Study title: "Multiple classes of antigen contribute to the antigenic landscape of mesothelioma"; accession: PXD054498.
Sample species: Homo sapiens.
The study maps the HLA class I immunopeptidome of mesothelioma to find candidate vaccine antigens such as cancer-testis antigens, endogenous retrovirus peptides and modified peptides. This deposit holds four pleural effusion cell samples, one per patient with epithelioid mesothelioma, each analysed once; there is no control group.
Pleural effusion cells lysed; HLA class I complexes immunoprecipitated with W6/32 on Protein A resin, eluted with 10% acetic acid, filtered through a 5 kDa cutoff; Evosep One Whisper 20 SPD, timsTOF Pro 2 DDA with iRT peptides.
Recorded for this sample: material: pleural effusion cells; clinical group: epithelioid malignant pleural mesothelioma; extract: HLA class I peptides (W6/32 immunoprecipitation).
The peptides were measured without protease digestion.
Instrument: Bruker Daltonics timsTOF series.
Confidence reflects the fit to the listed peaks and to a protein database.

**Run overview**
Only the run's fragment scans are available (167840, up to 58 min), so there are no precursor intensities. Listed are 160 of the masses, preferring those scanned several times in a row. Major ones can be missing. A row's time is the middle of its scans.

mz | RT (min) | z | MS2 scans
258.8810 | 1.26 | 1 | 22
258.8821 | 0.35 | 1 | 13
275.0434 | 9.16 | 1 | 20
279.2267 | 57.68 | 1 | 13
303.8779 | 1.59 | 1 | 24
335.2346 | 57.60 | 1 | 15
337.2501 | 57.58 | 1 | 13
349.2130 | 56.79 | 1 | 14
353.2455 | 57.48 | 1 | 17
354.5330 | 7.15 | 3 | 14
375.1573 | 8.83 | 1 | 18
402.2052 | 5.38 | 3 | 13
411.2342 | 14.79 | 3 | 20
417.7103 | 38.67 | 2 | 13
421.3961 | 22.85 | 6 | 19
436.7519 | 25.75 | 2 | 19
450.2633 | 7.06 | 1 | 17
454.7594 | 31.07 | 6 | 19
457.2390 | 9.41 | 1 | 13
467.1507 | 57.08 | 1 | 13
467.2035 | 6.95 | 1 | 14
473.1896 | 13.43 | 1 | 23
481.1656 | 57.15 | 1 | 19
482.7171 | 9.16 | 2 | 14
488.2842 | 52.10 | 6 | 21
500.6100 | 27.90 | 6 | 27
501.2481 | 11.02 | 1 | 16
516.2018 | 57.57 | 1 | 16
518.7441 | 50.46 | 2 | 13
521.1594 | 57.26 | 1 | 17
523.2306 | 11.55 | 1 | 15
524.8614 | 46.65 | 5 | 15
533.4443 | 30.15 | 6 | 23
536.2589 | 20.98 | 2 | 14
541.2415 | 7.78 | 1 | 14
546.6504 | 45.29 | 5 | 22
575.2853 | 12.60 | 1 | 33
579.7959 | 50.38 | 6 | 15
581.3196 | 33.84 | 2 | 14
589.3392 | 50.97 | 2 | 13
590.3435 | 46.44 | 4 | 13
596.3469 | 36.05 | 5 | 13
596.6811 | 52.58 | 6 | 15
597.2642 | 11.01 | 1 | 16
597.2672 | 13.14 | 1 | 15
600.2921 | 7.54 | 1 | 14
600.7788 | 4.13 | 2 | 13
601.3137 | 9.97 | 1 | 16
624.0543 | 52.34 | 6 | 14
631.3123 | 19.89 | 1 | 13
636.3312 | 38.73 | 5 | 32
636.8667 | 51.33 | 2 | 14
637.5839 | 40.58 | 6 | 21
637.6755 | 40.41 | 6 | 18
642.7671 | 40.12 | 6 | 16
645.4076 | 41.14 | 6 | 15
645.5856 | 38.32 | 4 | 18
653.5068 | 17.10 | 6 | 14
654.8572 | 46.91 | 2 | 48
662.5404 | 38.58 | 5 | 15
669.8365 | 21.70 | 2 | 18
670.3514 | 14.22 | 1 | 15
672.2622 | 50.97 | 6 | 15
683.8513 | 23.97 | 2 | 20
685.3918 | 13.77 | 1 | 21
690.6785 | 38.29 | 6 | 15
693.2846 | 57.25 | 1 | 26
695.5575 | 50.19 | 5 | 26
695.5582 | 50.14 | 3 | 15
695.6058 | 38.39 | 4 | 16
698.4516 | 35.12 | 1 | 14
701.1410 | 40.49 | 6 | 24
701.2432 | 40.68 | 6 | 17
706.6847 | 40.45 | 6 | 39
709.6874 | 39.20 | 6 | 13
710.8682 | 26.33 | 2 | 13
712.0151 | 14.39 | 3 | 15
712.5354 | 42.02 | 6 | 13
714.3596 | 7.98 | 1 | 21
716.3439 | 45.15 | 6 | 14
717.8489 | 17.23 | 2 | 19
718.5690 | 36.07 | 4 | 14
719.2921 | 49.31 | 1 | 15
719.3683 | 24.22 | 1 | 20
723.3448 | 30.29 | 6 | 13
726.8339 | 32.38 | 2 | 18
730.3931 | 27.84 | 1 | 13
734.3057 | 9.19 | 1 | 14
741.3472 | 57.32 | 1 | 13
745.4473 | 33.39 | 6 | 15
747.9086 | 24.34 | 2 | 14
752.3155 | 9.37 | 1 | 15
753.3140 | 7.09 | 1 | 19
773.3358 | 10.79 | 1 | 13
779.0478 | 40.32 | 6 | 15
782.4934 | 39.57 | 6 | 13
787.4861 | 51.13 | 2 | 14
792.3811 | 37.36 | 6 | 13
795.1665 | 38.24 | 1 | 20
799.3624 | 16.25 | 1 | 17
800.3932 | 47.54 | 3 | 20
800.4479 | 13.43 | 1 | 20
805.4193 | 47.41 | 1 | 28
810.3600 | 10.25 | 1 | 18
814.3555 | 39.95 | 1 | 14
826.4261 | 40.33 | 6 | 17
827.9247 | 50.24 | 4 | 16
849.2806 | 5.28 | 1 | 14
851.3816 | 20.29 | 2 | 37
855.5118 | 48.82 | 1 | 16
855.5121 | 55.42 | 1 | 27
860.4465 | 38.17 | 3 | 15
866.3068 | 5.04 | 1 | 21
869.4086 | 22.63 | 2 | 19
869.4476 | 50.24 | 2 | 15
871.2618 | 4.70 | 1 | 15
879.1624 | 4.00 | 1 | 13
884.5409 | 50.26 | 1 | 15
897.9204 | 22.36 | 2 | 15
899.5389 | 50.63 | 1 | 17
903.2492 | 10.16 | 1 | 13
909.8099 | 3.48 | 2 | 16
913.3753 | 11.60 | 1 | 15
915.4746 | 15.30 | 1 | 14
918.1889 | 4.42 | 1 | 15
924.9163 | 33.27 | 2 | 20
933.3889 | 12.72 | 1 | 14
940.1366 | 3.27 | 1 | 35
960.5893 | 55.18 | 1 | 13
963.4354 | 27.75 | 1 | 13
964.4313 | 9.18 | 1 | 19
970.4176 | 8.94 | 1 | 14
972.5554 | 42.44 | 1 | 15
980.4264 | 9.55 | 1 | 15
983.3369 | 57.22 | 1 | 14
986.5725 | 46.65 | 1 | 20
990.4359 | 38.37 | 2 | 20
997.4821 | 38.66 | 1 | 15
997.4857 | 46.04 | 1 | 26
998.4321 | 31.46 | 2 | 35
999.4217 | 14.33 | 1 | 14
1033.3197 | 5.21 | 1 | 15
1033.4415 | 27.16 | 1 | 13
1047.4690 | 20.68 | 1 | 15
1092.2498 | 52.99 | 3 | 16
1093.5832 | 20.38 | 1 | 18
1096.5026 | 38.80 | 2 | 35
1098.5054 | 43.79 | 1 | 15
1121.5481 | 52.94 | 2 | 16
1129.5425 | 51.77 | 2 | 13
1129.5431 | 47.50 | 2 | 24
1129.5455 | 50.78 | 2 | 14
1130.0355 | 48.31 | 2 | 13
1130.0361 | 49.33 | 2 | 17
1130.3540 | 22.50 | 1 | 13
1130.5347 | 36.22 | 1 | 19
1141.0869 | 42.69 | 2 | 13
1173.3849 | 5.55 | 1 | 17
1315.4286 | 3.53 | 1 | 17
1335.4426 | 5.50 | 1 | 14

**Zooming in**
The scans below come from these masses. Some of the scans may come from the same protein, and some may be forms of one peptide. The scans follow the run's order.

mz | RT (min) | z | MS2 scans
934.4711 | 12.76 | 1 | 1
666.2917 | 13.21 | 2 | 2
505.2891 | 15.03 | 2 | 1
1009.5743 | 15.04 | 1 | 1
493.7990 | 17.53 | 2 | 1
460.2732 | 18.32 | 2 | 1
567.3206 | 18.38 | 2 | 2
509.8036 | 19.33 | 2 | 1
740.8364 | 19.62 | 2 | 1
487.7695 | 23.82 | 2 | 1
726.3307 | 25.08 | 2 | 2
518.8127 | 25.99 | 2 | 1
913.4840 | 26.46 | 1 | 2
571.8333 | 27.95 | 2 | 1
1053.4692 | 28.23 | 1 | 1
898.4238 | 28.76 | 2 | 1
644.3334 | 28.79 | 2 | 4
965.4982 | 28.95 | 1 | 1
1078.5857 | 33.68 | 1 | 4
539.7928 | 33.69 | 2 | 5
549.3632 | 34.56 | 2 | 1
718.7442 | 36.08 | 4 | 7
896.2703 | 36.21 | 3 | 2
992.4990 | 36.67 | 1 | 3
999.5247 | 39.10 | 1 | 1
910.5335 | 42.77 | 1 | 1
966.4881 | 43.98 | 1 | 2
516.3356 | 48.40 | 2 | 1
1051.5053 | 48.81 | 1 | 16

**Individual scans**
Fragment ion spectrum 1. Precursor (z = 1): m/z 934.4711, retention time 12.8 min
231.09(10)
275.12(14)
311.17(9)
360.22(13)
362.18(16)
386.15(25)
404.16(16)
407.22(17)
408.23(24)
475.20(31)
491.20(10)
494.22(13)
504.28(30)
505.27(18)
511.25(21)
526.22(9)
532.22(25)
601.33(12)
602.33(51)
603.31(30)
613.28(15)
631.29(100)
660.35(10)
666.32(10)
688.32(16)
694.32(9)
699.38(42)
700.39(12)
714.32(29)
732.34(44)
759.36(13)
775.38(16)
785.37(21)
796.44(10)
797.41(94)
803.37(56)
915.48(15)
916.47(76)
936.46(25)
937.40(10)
Fragment annotation: y7+ (660.35), y8+ +H (797.41), b2+ +HH (275.12), b3+ +E (404.16), b4+ +A (475.20), b5+ +G (532.22), b6+ +V (631.29), b7+ +T (732.34), b8+ +A (803.37), b6-H2O+ (613.28), b7-H2O+ (714.32), b8-H2O+ (785.37), a8+ (775.38), p-H2O+ (916.47)
Hits:
* HHEAGVTAL (prob. 0.99)

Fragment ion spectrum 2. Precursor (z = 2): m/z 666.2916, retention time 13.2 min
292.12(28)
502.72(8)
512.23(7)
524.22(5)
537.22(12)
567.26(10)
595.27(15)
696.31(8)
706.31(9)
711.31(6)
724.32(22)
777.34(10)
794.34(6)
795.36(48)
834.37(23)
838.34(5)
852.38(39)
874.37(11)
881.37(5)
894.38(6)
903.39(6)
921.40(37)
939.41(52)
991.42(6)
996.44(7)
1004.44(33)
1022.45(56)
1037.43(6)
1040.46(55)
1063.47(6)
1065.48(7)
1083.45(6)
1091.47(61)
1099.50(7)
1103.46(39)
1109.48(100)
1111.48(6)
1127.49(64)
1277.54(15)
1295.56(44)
Fragment annotation: y2+ +SW (292.12), y5+ +GST (537.22), y8+ +HEA (874.37), y10+ +TQ (1103.46), b5+ (595.27), b6+ +E (724.32), b7+ +A (795.36), b8+ +G (852.38), b9+ +S (939.41), b10+ +T (1040.46), b11+ +S (1127.49), b6-H2O+ (706.31), b7-H2O+ (777.34), b8-H2O+ (834.37), b9-H2O+ (921.40), b10-H2O+ (1022.45), b10-NH3++ (512.23), b11-H2O+ (1109.48), a11+ (1099.50)
Hits:
* EVTQHEAGSTSW (prob. 0.99)

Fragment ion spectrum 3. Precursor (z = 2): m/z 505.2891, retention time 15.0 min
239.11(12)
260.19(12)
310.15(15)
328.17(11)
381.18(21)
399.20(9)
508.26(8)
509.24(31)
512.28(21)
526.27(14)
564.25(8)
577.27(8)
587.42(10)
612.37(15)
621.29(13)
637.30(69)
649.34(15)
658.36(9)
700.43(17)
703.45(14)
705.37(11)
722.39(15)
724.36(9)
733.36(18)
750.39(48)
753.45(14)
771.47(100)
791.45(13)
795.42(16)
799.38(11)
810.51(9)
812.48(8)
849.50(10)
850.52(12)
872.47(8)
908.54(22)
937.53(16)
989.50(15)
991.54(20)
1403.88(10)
Fragment annotation: y2+ +KL (260.19), y6+ (700.43), y7+ +A (771.47), b2+ +TH (239.11), b3+ +A (310.15), b4+ +A (381.18), b5+ +Q (509.24), b6+ +Q (637.30), b7+ +L (750.39), y5-NH3+ (612.37), b7-NH3+ (733.36), a7+ (722.39), AAQQ internal (399.20)
Hits:
* THAAQQLKL (prob. 0.99)

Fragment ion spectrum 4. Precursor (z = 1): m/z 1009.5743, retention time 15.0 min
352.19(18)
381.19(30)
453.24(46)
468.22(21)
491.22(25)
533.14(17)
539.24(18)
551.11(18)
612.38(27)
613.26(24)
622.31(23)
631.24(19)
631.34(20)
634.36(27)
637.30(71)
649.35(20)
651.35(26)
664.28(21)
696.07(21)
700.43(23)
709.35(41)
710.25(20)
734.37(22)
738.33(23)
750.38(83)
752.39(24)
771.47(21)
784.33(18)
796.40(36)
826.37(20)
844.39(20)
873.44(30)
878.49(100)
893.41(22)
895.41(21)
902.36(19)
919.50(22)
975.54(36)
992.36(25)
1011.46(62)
The same neutral mass as scan 3, in a different charge state and at about the same time. The peaks in common include that scan's b4+, b6+, b7+, y6+ and y7+.
Fragment annotation: y6+ (700.43), y7+ +A (771.47), b4+ (381.19), b6+ +QQ (637.30), b7+ +L (750.38), b8+ +K (878.49)
Hits:
* THAAQQLKL (prob. 0.99)

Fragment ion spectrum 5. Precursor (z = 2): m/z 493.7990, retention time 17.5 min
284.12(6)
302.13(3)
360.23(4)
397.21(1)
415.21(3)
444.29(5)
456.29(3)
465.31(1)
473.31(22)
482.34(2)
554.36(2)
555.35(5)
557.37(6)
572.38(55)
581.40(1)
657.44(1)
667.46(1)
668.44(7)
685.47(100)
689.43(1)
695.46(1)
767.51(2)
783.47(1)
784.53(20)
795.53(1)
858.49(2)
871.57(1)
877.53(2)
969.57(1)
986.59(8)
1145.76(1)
Fragment annotation: y4+ (473.31), y5+ +V (572.38), y6+ +L (685.47), y7+ +V (784.53), y8+ +S (871.57), b3+ +DSV (302.13), b4+ +L (415.21), y4-NH3+ (456.29), y5-NH3+ (555.35), y6-NH3+ (668.44), y7-NH3+ (767.51), b3-H2O+ (284.12), b4-H2O+ (397.21), p+ (986.59)
Hits:
* DSVLVVKAR (prob. 0.99)

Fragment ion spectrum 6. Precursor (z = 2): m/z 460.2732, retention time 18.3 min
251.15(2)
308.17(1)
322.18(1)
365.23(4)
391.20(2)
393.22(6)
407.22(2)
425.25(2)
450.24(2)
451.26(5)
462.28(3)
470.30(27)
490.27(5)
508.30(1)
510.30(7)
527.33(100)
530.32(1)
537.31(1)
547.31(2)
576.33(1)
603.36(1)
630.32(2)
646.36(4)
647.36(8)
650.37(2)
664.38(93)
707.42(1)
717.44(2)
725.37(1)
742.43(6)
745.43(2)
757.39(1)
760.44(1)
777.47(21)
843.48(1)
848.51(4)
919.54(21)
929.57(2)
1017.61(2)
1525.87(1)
Fragment annotation: y4+ (470.30), y5+ +G (527.33), y6+ +H (664.38), y7+ +L (777.47), y8+ +A (848.51), b4+ (393.22), b5+ +G (450.24), b7+ +PV (646.36), b8+ +V (745.43), y5-NH3+ (510.30), y6-NH3+ (647.36), y7-NH3+ (760.44), a4+ (365.23), a8+ (717.44), p+ (919.54), LH internal (251.15), LHG internal (308.17), ALH internal (322.18), HGPV internal (391.20)
Hits:
* AALHGPVVR (prob. 0.99)

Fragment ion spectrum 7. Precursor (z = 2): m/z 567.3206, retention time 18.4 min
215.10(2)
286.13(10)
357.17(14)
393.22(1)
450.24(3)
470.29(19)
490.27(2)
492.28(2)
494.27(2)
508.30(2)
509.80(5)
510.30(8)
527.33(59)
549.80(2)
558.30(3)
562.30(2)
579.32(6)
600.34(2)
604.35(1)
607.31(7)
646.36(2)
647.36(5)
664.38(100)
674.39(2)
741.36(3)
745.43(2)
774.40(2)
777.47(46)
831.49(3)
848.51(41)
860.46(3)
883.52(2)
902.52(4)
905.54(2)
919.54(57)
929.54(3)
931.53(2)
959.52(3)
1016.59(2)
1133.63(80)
Compared with scan 6, the neutral mass is about 214.09 Da heavier. Shared peaks include scan 6's y5+, y6+, y7+ and y8+. Moved by the same mass: scan 6's b4+ to 607.31 (b6+ here), b7+ to 860.46 (b9+ here), b8+ to 959.52 (b10+ here).
Fragment annotation: y5+ (527.33), y6+ +H (664.38), y7+ +L (777.47), y8+ +A (848.51), y9+ +A (919.54), y10++ +V (509.80), b2+ +DV (215.10), b3+ +A (286.13), b4+ +A (357.17), b6+ +LH (607.31), b9+ +GPV (860.46), b10+ +V (959.52), y5-NH3+ (510.30), y6-NH3+ (647.36), y8-NH3+ (831.49), y9-NH3+ (902.52), a6+ (579.32), a10+ (931.53), p+ (1133.63), AALH internal (393.22)
Hits:
* DVAALHGPVVR (prob. 0.99)

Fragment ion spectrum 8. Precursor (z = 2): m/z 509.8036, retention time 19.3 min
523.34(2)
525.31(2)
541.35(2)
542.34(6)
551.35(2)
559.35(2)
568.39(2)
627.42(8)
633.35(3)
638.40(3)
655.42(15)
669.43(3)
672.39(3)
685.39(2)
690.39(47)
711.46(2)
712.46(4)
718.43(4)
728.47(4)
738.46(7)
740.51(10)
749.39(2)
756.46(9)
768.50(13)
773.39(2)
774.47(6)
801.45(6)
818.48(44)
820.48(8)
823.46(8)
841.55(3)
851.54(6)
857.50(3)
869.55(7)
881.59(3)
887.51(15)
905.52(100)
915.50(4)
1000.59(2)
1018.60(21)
Fragment annotation: y6+ (690.39), y7+ +K (818.48), y8+ +S (905.52), b5+ (542.34), b6+ +I (655.42), b7+ +L (768.50), b8+ +T (869.55), y6-H2O+ (672.39), y8-H2O+ (887.51), b5-NH3+ (525.31), b6-NH3+ (638.40), b8-H2O+ (851.54), a6+ (627.42), a7+ (740.51), a8+ (841.55), p+ (1018.60)
Hits:
* ISKGRILTM (prob. 0.99)

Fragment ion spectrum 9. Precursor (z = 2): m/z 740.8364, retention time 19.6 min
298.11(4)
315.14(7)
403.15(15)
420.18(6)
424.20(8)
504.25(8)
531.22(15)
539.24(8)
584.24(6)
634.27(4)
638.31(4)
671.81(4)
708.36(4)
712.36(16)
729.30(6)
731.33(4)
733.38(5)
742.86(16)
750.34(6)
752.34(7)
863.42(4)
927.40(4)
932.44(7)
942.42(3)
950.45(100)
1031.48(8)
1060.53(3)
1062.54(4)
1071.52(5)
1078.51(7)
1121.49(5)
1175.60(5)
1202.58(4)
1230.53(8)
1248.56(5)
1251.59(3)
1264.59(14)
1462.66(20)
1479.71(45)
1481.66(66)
Fragment annotation: y4+ (424.20), y5+ +D (539.24), y6+ +V (638.31), y7+ +N (752.34), y9+ +PT (950.45), y10+ +Q (1078.51), y11+ +W (1264.59), b3+ +SEW (403.15), b4+ +Q (531.22), b6+ +PT (729.30), b8+ +NV (942.42), y9-H2O+ (932.44), y10-H2O+ (1060.53), WQ internal (315.14)
Hits:
* SEWQPTNVDGKGY (prob. 0.99)

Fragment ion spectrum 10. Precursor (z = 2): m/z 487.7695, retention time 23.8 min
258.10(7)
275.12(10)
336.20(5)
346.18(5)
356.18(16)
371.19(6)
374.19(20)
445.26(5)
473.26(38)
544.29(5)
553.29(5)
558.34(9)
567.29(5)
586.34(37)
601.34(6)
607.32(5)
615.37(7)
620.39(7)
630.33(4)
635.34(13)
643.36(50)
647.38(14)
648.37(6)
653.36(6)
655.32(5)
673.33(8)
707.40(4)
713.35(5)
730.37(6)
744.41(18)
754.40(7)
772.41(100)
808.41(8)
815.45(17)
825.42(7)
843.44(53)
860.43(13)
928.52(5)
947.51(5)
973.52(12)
Fragment annotation: y6+ (601.34), b2+ +HH (275.12), b3+ +V (374.19), b4+ +V (473.26), b5+ +L (586.34), b6+ +G (643.36), b7+ +E (772.41), b8+ +A (843.44), y4-H2O+ (371.19), b3-H2O+ (356.18), b7-H2O+ (754.40), b8-H2O+ (825.42), a4+ (445.26), a5+ (558.34), a6+ (615.37), a7+ (744.41), a8+ (815.45), HVV internal (336.20)
Hits:
* HHVVLGEAL (prob. 0.99)

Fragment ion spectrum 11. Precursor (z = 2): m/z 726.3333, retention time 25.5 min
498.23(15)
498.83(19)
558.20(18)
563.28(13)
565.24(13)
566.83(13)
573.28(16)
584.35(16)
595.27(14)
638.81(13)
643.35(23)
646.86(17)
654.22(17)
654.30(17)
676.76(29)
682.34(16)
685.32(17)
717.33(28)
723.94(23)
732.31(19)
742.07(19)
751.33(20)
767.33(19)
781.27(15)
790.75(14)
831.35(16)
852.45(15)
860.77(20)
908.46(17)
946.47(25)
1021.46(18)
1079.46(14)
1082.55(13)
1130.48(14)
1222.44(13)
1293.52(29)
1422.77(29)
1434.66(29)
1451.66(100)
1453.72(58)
Fragment annotation: none made
Hits: no confident match

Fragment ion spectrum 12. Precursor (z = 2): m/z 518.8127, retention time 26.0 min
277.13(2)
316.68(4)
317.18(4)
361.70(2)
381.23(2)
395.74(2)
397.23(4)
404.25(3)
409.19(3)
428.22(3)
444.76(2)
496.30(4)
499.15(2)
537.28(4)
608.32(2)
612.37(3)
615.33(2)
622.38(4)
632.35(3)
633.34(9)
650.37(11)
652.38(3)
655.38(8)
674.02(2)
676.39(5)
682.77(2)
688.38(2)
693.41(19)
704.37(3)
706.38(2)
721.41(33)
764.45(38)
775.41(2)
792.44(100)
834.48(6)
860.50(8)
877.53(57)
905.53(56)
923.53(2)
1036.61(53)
Fragment annotation: b3+ +HRD (409.19), b4+ +K (537.28), b5+ +L (650.37), b6+ +A (721.41), b7+ +A (792.44), b8+ +I (905.53), b5-H2O+ (632.35), b5-NH3+ (633.34), b5-H2O++ (316.68), b5-NH3++ (317.18), b6-NH3+ (704.37), b7-NH3+ (775.41), a5+ (622.38), a6+ (693.41), a7+ (764.45), a8+ (877.53), p+ (1036.61)
Hits:
* HRDKLAAIL (prob. 0.99)

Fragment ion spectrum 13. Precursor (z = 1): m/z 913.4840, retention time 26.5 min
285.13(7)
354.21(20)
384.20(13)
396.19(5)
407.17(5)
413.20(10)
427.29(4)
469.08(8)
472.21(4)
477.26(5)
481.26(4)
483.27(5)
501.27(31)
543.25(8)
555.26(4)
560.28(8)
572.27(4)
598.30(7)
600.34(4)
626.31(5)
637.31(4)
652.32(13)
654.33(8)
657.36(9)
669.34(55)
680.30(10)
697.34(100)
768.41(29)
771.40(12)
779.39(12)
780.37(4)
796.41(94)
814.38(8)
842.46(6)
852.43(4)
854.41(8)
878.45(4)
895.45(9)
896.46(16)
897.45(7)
Fragment annotation: y3+ +HVV (354.21), y4+ +F (501.27), y5+ +V (600.34), y6+ +G (657.36), y7+ +N (771.40), y8+ +A (842.46), b5+ (413.20), b6+ +F (560.28), b7+ +H (697.34), b8+ +V (796.41), y4-H2O+ (483.27), b5-NH3+ (396.19), b6-NH3+ (543.25), b7-NH3+ (680.30), b8-NH3+ (779.39), a7+ (669.34), a8+ (768.41), p-H2O+ (895.45), p-NH3+ (896.46), FH internal (285.13), VFH internal (384.20)
Hits:
* AANGVFHVV (prob. 0.99)

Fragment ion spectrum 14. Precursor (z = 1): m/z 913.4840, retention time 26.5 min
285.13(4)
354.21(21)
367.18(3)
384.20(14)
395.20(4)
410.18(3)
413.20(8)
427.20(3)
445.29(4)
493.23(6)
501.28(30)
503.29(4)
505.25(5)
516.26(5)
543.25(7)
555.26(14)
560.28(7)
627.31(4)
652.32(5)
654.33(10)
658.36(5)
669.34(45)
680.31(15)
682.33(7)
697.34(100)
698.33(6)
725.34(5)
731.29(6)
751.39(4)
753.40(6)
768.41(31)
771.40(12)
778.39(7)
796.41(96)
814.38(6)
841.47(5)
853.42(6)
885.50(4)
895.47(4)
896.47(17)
Same precursor as scan 13 and at about the same time. Recurring here: that scan's b5+, b6+, b7+, b8+, y3+, y4+ and y7+.
Fragment annotation: y3+ +HVV (354.21), y4+ +F (501.28), y7+ +NGV (771.40), b5+ (413.20), b6+ +F (560.28), b7+ +H (697.34), b8+ +V (796.41), b5-H2O+ (395.20), b6-NH3+ (543.25), b7-NH3+ (680.31), b8-H2O+ (778.39), a7+ (669.34), a8+ (768.41), p-H2O+ (895.47), p-NH3+ (896.47), FH internal (285.13), VFH internal (384.20), b7+ M+1 (698.33)
Hits:
* AANGVFHVV (prob. 0.99)

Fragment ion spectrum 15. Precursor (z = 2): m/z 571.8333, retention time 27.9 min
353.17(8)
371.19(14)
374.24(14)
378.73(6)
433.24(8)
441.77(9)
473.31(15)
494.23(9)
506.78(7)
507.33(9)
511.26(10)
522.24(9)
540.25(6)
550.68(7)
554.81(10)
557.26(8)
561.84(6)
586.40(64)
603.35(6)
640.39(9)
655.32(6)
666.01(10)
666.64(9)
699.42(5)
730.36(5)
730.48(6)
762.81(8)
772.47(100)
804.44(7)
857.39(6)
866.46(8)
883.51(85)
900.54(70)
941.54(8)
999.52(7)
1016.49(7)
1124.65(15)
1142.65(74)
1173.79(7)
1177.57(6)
Fragment annotation: y3+ +AKR (374.24), y4+ +V (473.31), y5+ +L (586.40), y6+ +W (772.47), y7+ +Q (900.54), y8++ +L (507.33), b3+ +ELQ (371.19), b4+ +W (557.26), y7-NH3+ (883.51), b3-H2O+ (353.17), b4-NH3+ (540.25), p+ (1142.65)
Hits:
* ELQWLVAKR (prob. 0.99)

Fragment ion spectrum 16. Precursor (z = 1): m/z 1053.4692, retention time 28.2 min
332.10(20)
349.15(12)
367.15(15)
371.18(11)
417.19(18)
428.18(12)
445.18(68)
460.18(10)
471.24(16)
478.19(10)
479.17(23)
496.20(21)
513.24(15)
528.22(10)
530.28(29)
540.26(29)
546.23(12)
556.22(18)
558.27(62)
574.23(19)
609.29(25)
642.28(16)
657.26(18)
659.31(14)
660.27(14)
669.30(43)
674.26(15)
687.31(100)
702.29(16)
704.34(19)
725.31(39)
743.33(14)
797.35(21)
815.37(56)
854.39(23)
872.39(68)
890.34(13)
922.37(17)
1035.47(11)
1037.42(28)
Fragment annotation: y3+ +QGY (367.15), y4+ +E (496.20), y5+ +L (609.29), b3+ +SED (332.10), b4+ +L (445.18), b5+ +L (558.27), b6+ +E (687.31), b7+ +Q (815.37), b8+ +G (872.39), y3-H2O+ (349.15), y4-H2O+ (478.19), y4-NH3+ (479.17), y6-H2O+ (704.34), b5-H2O+ (540.26), b6-H2O+ (669.30), b7-H2O+ (797.35), b8-H2O+ (854.39), a4+ (417.19), a5+ (530.28), a6+ (659.31), p-H2O+ (1035.47), LEQ internal (371.18), EDLL internal (471.24)
Hits:
* SEDLLEQGY (prob. 0.99)

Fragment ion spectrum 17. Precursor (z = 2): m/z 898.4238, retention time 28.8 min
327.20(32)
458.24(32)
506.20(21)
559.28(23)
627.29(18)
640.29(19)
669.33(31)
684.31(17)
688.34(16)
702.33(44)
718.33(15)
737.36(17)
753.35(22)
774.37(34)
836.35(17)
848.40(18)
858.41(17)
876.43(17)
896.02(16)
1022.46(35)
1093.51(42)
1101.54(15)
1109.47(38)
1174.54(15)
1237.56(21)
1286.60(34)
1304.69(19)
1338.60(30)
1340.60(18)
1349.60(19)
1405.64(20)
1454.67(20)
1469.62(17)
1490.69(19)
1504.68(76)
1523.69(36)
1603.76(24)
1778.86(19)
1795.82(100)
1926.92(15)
Fragment annotation: y5+ (718.33), b6++ (458.24), b11-H2O+ (1603.76)
Hits:
* EEWRWKYEEERR (prob. 0.60)
* something unlisted (prob. 0.40)

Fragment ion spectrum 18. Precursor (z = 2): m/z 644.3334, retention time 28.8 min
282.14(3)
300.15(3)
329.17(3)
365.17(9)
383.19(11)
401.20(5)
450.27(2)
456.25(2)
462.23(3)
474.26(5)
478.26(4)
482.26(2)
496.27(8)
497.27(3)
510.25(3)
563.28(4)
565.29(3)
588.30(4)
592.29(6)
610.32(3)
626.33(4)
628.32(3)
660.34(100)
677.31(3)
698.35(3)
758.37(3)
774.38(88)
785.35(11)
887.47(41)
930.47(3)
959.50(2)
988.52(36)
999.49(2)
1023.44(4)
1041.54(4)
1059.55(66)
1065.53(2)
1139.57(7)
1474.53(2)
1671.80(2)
Fragment annotation: y4+ (563.28), y5+ +P (660.34), y6+ +N (774.38), y7+ +L (887.47), y8+ +T (988.52), y9+ +A (1059.55), b4+ (401.20), b6+ +LN (628.32), y9-H2O+ (1041.54), b3-H2O+ (282.14), b4-H2O+ (383.19), b5-H2O+ (496.27), b6-H2O+ (610.32), PTT internal (300.15), TLN internal (329.17), PTTR internal (456.25)
Hits:
* EVATLNPTTRW (prob. 0.99)

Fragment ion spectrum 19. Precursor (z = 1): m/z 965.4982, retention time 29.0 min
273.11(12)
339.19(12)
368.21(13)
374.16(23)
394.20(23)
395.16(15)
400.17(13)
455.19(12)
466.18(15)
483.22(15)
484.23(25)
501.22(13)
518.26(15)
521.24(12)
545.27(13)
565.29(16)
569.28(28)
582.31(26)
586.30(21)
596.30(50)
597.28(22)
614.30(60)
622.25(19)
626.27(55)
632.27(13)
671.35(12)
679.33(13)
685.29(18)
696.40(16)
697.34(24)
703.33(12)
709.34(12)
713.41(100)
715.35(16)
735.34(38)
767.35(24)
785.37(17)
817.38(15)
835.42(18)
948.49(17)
Fragment annotation: y7+ (713.41), b7+ (735.34), y7-NH3+ (696.40), b8-NH3+ (817.38), p-NH3+ (948.49)
Hits:
* HDPTGLNVL (prob. 0.70)
* something unlisted (prob. 0.30)

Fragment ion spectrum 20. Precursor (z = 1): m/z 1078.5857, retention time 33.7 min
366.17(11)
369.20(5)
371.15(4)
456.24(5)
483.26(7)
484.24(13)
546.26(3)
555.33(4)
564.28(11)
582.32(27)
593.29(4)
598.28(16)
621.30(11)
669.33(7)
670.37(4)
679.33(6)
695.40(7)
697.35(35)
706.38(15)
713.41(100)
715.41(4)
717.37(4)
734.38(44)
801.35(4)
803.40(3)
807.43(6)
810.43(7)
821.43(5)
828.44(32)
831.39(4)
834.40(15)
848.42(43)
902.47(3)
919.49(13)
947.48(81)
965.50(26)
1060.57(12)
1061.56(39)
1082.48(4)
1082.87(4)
Fragment annotation: y7+ (713.41), y8+ +D (828.44), y9+ +H (965.50), b3+ +IHD (366.17), b5+ +PT (564.28), b6+ +G (621.30), b7+ +L (734.38), b8+ +N (848.42), b9+ +V (947.48), y7-H2O+ (695.40), y8-H2O+ (810.43), b5-H2O+ (546.26), b8-NH3+ (831.39), a6+ (593.29), a7+ (706.38), a9+ (919.49), p-H2O+ (1060.57), p-NH3+ (1061.56), DPTG internal (371.15), PTGLN internal (483.26), PTGLNV internal (582.32)
Hits:
* IHDPTGLNVL (prob. 0.99)

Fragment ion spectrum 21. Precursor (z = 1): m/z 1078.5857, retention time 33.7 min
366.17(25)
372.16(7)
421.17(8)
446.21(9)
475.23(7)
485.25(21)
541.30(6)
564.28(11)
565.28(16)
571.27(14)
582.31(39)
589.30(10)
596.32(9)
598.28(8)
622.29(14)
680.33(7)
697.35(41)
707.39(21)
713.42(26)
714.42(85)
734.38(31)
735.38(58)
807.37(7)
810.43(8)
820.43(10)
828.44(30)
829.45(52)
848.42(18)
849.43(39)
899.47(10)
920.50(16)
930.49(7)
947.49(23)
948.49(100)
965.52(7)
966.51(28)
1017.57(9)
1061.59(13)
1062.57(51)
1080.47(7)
The same precursor as scan 20 and at about the same time. The peaks in common include scan 20's b3+, b5+, b7+, b8+, b9+, y7+ and y8+.
Fragment annotation: y7+ (713.42), y8+ +D (828.44), y9+ +H (965.52), b3+ +IHD (366.17), b5+ +PT (564.28), b7+ +GL (734.38), b8+ +N (848.42), b9+ +V (947.49), y8-H2O+ (810.43), y9-NH3+ (948.49), b9-NH3+ (930.49), a8+ (820.43), p-NH3+ (1061.59)
Hits:
* IHDPTGLNVL (prob. 0.99)

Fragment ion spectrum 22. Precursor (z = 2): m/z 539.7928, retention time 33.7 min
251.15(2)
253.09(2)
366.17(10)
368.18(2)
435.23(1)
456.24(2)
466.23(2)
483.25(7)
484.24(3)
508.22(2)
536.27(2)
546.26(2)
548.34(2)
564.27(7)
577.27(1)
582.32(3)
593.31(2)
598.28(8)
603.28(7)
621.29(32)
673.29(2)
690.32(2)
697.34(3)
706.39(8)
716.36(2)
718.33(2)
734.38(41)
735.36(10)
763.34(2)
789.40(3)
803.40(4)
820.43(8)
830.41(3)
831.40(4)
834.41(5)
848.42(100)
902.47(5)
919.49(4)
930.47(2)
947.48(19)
The same neutral mass as scan 20, in a different charge state and at about the same time. Shared peaks include scan 20's b3+, b5+, b6+, b7+, b8+ and b9+.
Fragment annotation: y9++ (483.25), b2+ +IH (251.15), b3+ +D (366.17), b5+ +PT (564.27), b6+ +G (621.29), b7+ +L (734.38), b8+ +N (848.42), b9+ +V (947.48), b5-H2O+ (546.26), b6-H2O+ (603.28), b7-H2O+ (716.36), b8-H2O+ (830.41), b8-NH3+ (831.40), b9-NH3+ (930.47), a6+ (593.31), a7+ (706.39), a8+ (820.43), a9+ (919.49), HD internal (253.09), PTGLNV internal (582.32)
Hits:
* IHDPTGLNVL (prob. 0.99)

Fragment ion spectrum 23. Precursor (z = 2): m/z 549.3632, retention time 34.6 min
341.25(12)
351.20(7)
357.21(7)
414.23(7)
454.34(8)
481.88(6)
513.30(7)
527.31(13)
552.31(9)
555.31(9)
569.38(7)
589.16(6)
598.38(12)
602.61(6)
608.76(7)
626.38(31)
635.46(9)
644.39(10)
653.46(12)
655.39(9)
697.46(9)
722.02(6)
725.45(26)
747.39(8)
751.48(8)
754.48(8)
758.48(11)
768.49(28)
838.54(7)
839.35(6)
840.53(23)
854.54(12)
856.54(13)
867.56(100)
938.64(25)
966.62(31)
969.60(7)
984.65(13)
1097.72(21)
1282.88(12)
Fragment annotation: y6+ (644.39), y8+ +VL (856.54), y9+ +K (984.65), b3+ +LKV (341.25), b4+ +L (454.34), b6+ +KA (653.46), b7+ +D (768.49), b8+ +V (867.56), b9+ +V (966.62), y6-H2O+ (626.38), y8-H2O+ (838.54), b6-H2O+ (635.46), a9+ (938.64), p+ (1097.72), KADV internal (414.23)
Hits:
* LKVLKADVVL (prob. 0.99)

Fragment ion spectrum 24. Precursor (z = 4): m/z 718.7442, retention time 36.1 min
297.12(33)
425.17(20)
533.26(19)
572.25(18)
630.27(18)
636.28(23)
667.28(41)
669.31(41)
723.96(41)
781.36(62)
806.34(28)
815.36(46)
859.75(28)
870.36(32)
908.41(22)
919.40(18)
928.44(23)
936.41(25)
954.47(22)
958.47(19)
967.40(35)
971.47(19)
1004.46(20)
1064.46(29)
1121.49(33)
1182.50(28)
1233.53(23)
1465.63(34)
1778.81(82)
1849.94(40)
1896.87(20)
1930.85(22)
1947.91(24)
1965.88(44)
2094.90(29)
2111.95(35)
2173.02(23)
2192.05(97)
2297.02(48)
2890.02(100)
Fragment annotation: none made
Hits: not identified

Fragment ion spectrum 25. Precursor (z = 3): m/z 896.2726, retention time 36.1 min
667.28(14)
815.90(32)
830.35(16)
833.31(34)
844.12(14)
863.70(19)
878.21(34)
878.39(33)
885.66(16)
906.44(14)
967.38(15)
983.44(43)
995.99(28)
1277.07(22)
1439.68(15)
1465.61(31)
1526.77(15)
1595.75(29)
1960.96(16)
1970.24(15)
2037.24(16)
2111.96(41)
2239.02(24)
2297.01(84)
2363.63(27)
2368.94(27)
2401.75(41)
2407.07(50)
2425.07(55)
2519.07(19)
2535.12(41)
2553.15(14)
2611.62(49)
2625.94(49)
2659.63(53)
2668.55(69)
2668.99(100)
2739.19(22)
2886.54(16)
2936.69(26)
Fragment annotation: none made
Hits: unassigned

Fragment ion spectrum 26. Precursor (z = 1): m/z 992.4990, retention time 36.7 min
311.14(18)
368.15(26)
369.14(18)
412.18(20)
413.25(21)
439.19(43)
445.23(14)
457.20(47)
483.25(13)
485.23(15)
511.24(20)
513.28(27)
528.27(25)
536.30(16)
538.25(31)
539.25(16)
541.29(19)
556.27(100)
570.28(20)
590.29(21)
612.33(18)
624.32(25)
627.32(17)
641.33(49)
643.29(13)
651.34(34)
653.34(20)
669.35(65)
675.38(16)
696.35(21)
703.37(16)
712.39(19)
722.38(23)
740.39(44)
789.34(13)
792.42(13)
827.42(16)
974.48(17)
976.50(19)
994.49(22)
Fragment annotation: y5+ (536.30), y8+ +QGA (792.42), b5+ (457.20), b6+ +V (556.27), b7+ +L (669.35), b8+ +A (740.39), b9+ +S (827.42), b5-H2O+ (439.19), b6-H2O+ (538.25), b7-H2O+ (651.34), b8-H2O+ (722.38), a6+ (528.27), a8+ (712.39), p-H2O+ (974.48), b6-H2O+ M+1 (539.25)
Hits:
* EAQGAVLASF (prob. 0.99)

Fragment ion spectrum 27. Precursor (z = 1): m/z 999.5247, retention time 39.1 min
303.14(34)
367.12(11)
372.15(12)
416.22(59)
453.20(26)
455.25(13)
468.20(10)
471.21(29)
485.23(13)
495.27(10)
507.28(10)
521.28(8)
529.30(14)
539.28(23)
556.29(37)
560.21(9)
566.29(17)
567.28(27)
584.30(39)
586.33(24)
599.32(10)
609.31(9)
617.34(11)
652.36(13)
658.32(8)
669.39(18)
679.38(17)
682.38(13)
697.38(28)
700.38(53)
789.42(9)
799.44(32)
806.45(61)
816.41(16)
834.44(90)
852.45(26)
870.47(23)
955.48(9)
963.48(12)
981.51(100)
Fragment annotation: y2+ +HF (303.14), y3+ +L (416.22), y4+ +I (529.30), y5+ +G (586.33), y6+ +N (700.38), y7+ +V (799.44), y8+ +A (870.47), b5+ (471.21), b6+ +I (584.30), b7+ +L (697.38), b8+ +H (834.44), b5-H2O+ (453.20), b6-H2O+ (566.29), b6-NH3+ (567.28), b7-H2O+ (679.38), a6+ (556.29), a7+ (669.39), a8+ (806.45), p-H2O+ (981.51)
Hits:
* EAVNGILHF (prob. 0.99)

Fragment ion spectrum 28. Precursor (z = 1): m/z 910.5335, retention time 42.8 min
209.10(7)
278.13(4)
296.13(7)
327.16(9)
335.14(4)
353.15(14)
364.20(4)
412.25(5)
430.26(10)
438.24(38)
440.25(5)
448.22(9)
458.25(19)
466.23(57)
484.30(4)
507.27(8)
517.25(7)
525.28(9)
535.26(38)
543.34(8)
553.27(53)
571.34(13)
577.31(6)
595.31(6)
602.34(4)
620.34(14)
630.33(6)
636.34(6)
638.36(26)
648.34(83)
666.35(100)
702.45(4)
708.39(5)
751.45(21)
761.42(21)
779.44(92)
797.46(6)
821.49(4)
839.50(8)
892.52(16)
Fragment annotation: y8+ (839.50), b2+ +AH (209.10), b3+ +S (296.13), b4+ +G (353.15), b5+ +L (466.23), b6+ +S (553.27), b7+ +L (666.35), b8+ +I (779.44), y8-H2O+ (821.49), b4-H2O+ (335.14), b5-H2O+ (448.22), b6-H2O+ (535.26), b7-H2O+ (648.34), b8-H2O+ (761.42), a5+ (438.24), a6+ (525.28), a7+ (638.36), a8+ (751.45), p-H2O+ (892.52)
Hits:
* AHSGLSLII (prob. 0.99)

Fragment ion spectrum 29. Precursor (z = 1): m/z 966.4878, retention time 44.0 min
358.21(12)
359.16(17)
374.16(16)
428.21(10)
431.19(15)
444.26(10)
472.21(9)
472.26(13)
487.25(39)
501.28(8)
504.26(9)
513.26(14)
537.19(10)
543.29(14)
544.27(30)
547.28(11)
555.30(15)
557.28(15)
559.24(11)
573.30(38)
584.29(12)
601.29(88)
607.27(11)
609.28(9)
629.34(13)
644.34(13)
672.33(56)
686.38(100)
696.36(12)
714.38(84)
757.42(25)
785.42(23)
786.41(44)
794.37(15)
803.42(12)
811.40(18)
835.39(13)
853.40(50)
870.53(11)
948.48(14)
Fragment annotation: y6+ (609.28), y8+ +PF (853.40), b3+ +LPF (358.21), b4+ +E (487.25), b5+ +G (544.27), b6+ +G (601.29), b7+ +L (714.38), b8+ +A (785.42), y8-H2O+ (835.39), b7-H2O+ (696.36), a6+ (573.30), a7+ (686.38), a8+ (757.42), p-H2O+ (948.48), PFEG internal (431.19)
Hits:
* LPFEGGLAY (prob. 0.99)

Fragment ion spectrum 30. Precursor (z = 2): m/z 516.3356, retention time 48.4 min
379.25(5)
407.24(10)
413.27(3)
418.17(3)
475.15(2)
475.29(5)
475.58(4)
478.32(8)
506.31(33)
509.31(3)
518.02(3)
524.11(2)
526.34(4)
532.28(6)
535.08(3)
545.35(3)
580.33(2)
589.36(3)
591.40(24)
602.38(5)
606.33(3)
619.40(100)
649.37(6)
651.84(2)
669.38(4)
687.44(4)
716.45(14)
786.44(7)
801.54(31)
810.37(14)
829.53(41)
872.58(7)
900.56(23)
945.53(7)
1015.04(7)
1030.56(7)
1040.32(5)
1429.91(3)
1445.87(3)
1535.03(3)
Fragment annotation: y4+ (413.27), y5+ +L (526.34), b3+ +RHL (407.24), b4+ +V (506.31), b5+ +L (619.40), b6+ +P (716.45), b7+ +I (829.53), b8+ +A (900.56), b5-NH3+ (602.38), a3+ (379.25), a4+ (478.32), a5+ (591.40), a7+ (801.54), a8+ (872.58)
Hits:
* RHLVLPIAL (prob. 0.99)

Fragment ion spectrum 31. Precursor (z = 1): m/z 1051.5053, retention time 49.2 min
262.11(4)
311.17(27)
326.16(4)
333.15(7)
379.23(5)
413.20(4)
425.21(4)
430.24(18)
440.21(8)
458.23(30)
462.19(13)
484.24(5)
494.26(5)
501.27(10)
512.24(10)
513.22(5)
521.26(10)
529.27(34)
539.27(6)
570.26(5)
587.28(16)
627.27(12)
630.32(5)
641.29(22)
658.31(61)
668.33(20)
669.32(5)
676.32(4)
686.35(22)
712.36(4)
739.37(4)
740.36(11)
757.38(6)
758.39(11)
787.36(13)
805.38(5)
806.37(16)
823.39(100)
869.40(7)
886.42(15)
Fragment annotation: y4+ (513.22), y5+ +N (627.27), y7+ +PV (823.39), b3+ +EVP (326.16), b5+ +VN (539.27), b6+ +F (686.35), b7+ +A (757.38), b8+ +E (886.42), y7-H2O+ (805.38), y7-NH3+ (806.37), b5-H2O+ (521.26), b6-H2O+ (668.33), b6-NH3+ (669.32), b7-H2O+ (739.37), b7-NH3+ (740.36), b8-NH3+ (869.40), NF internal (262.11), PVN internal (311.17), NFA internal (333.15), PVNF internal (458.23), NFAE internal (462.19), PVNFA internal (529.27), PVNFAE internal (658.31)
Hits:
* EVPVNFAEF (prob. 0.99)

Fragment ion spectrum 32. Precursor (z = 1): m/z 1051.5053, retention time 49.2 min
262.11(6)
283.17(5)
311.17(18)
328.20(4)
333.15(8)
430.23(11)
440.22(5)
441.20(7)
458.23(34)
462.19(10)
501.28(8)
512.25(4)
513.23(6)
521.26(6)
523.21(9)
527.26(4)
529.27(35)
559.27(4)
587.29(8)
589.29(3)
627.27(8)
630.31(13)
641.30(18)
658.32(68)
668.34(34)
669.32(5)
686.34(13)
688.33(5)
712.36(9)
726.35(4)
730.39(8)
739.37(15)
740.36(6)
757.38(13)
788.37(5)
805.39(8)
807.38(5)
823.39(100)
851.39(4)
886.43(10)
The same precursor as scan 31 and at about the same time. Recurring here: that scan's b6+, b7+, b8+, y4+, y5+ and y7+.
Fragment annotation: y4+ (513.23), y5+ +N (627.27), y6+ +V (726.35), y7+ +P (823.39), b6+ (686.34), b7+ +A (757.38), b8+ +E (886.43), y7-H2O+ (805.39), b6-H2O+ (668.34), b6-NH3+ (669.32), b7-NH3+ (740.36), NF internal (262.11), PVN internal (311.17), NFA internal (333.15), PVNF internal (458.23), NFAE internal (462.19), PVNFA internal (529.27), PVNFAE internal (658.32)
Hits:
* EVPVNFAEF (prob. 0.99)

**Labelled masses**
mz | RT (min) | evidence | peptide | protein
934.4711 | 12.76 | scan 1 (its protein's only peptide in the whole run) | HHEAGVTAL | ANKLE2 (rests on one peptide)
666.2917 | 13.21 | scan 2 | EVTQHEAGSTSW | UNC13D
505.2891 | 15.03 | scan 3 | THAAQQLKL | INTS14
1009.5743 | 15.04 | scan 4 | THAAQQLKL | INTS14
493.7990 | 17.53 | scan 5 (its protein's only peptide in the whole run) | DSVLVVKAR | PTGFRN (rests on one peptide)
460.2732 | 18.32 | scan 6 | AALHGPVVR | IL4I1
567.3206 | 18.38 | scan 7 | DVAALHGPVVR | IL4I1
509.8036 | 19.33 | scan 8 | ISKGRILTM | STAB1
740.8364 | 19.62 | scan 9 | SEWQPTNVDGKGY | IRF1
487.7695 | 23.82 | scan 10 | HHVVLGEAL | STAB1
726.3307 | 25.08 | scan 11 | unassigned | -
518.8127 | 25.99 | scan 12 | HRDKLAAIL | STAB1
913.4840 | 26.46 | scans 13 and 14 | AANGVFHVV | STAB1
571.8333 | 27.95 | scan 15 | ELQWLVAKR | UNC13D
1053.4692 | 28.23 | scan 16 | SEDLLEQGY | STAB1
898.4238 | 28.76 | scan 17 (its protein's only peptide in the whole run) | EEWRWKYEEERR (uncertain) | ANKRD35, if the peptide is right (rests on one peptide)
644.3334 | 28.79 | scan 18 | EVATLNPTTRW | STAB1
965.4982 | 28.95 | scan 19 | HDPTGLNVL (uncertain) | STAB1, if the peptide is right
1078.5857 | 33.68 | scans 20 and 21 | IHDPTGLNVL | STAB1
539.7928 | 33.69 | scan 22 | IHDPTGLNVL | STAB1
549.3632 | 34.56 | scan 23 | LKVLKADVVL | IL4I1
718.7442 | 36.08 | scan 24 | unassigned | -
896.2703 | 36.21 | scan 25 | unassigned | -
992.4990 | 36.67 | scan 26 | EAQGAVLASF | STAB1
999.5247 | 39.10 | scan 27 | EAVNGILHF | STAB1
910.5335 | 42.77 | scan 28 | AHSGLSLII | STAB1
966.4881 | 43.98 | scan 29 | LPFEGGLAY | STAB1
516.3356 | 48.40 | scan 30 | RHLVLPIAL | INTS14
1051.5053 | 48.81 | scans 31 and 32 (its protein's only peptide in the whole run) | EVPVNFAEF | HMGB3 (rests on one peptide)

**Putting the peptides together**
- Scans 2 and 15: 2 peptides of Protein unc-13 homolog D (UNC13D, Q70J99). These scans cover residues 312-323 and 528-536 of its 1090 residues.
- Scans 3, 4 and 30: 2 peptides of Integrator complex subunit 14 (INTS14, Q96SY0). These scans cover residues 270-278 and 480-488 of its 518 residues.
- Scans 6, 7 and 23: 3 peptides of L-amino-acid oxidase (IL4I1, Q96RQ9). These scans cover residues 310-319 and 422-432 of its 567 residues.
- Scans 8, 10, 12, 13, 14, 16, 18, 20, 21, 22, 26, 27, 28 and 29: 11 peptides of Stabilin-1 (STAB1, Q9NY15). These scans cover residues 482-490, 590-598, 694-703, 1073-1083, 1189-1197, 1655-1663, 1695-1703, 1787-1795, 1850-1858, 2231-2240 and 2409-2417 of its 2570 residues. Scan 19 may belong here too.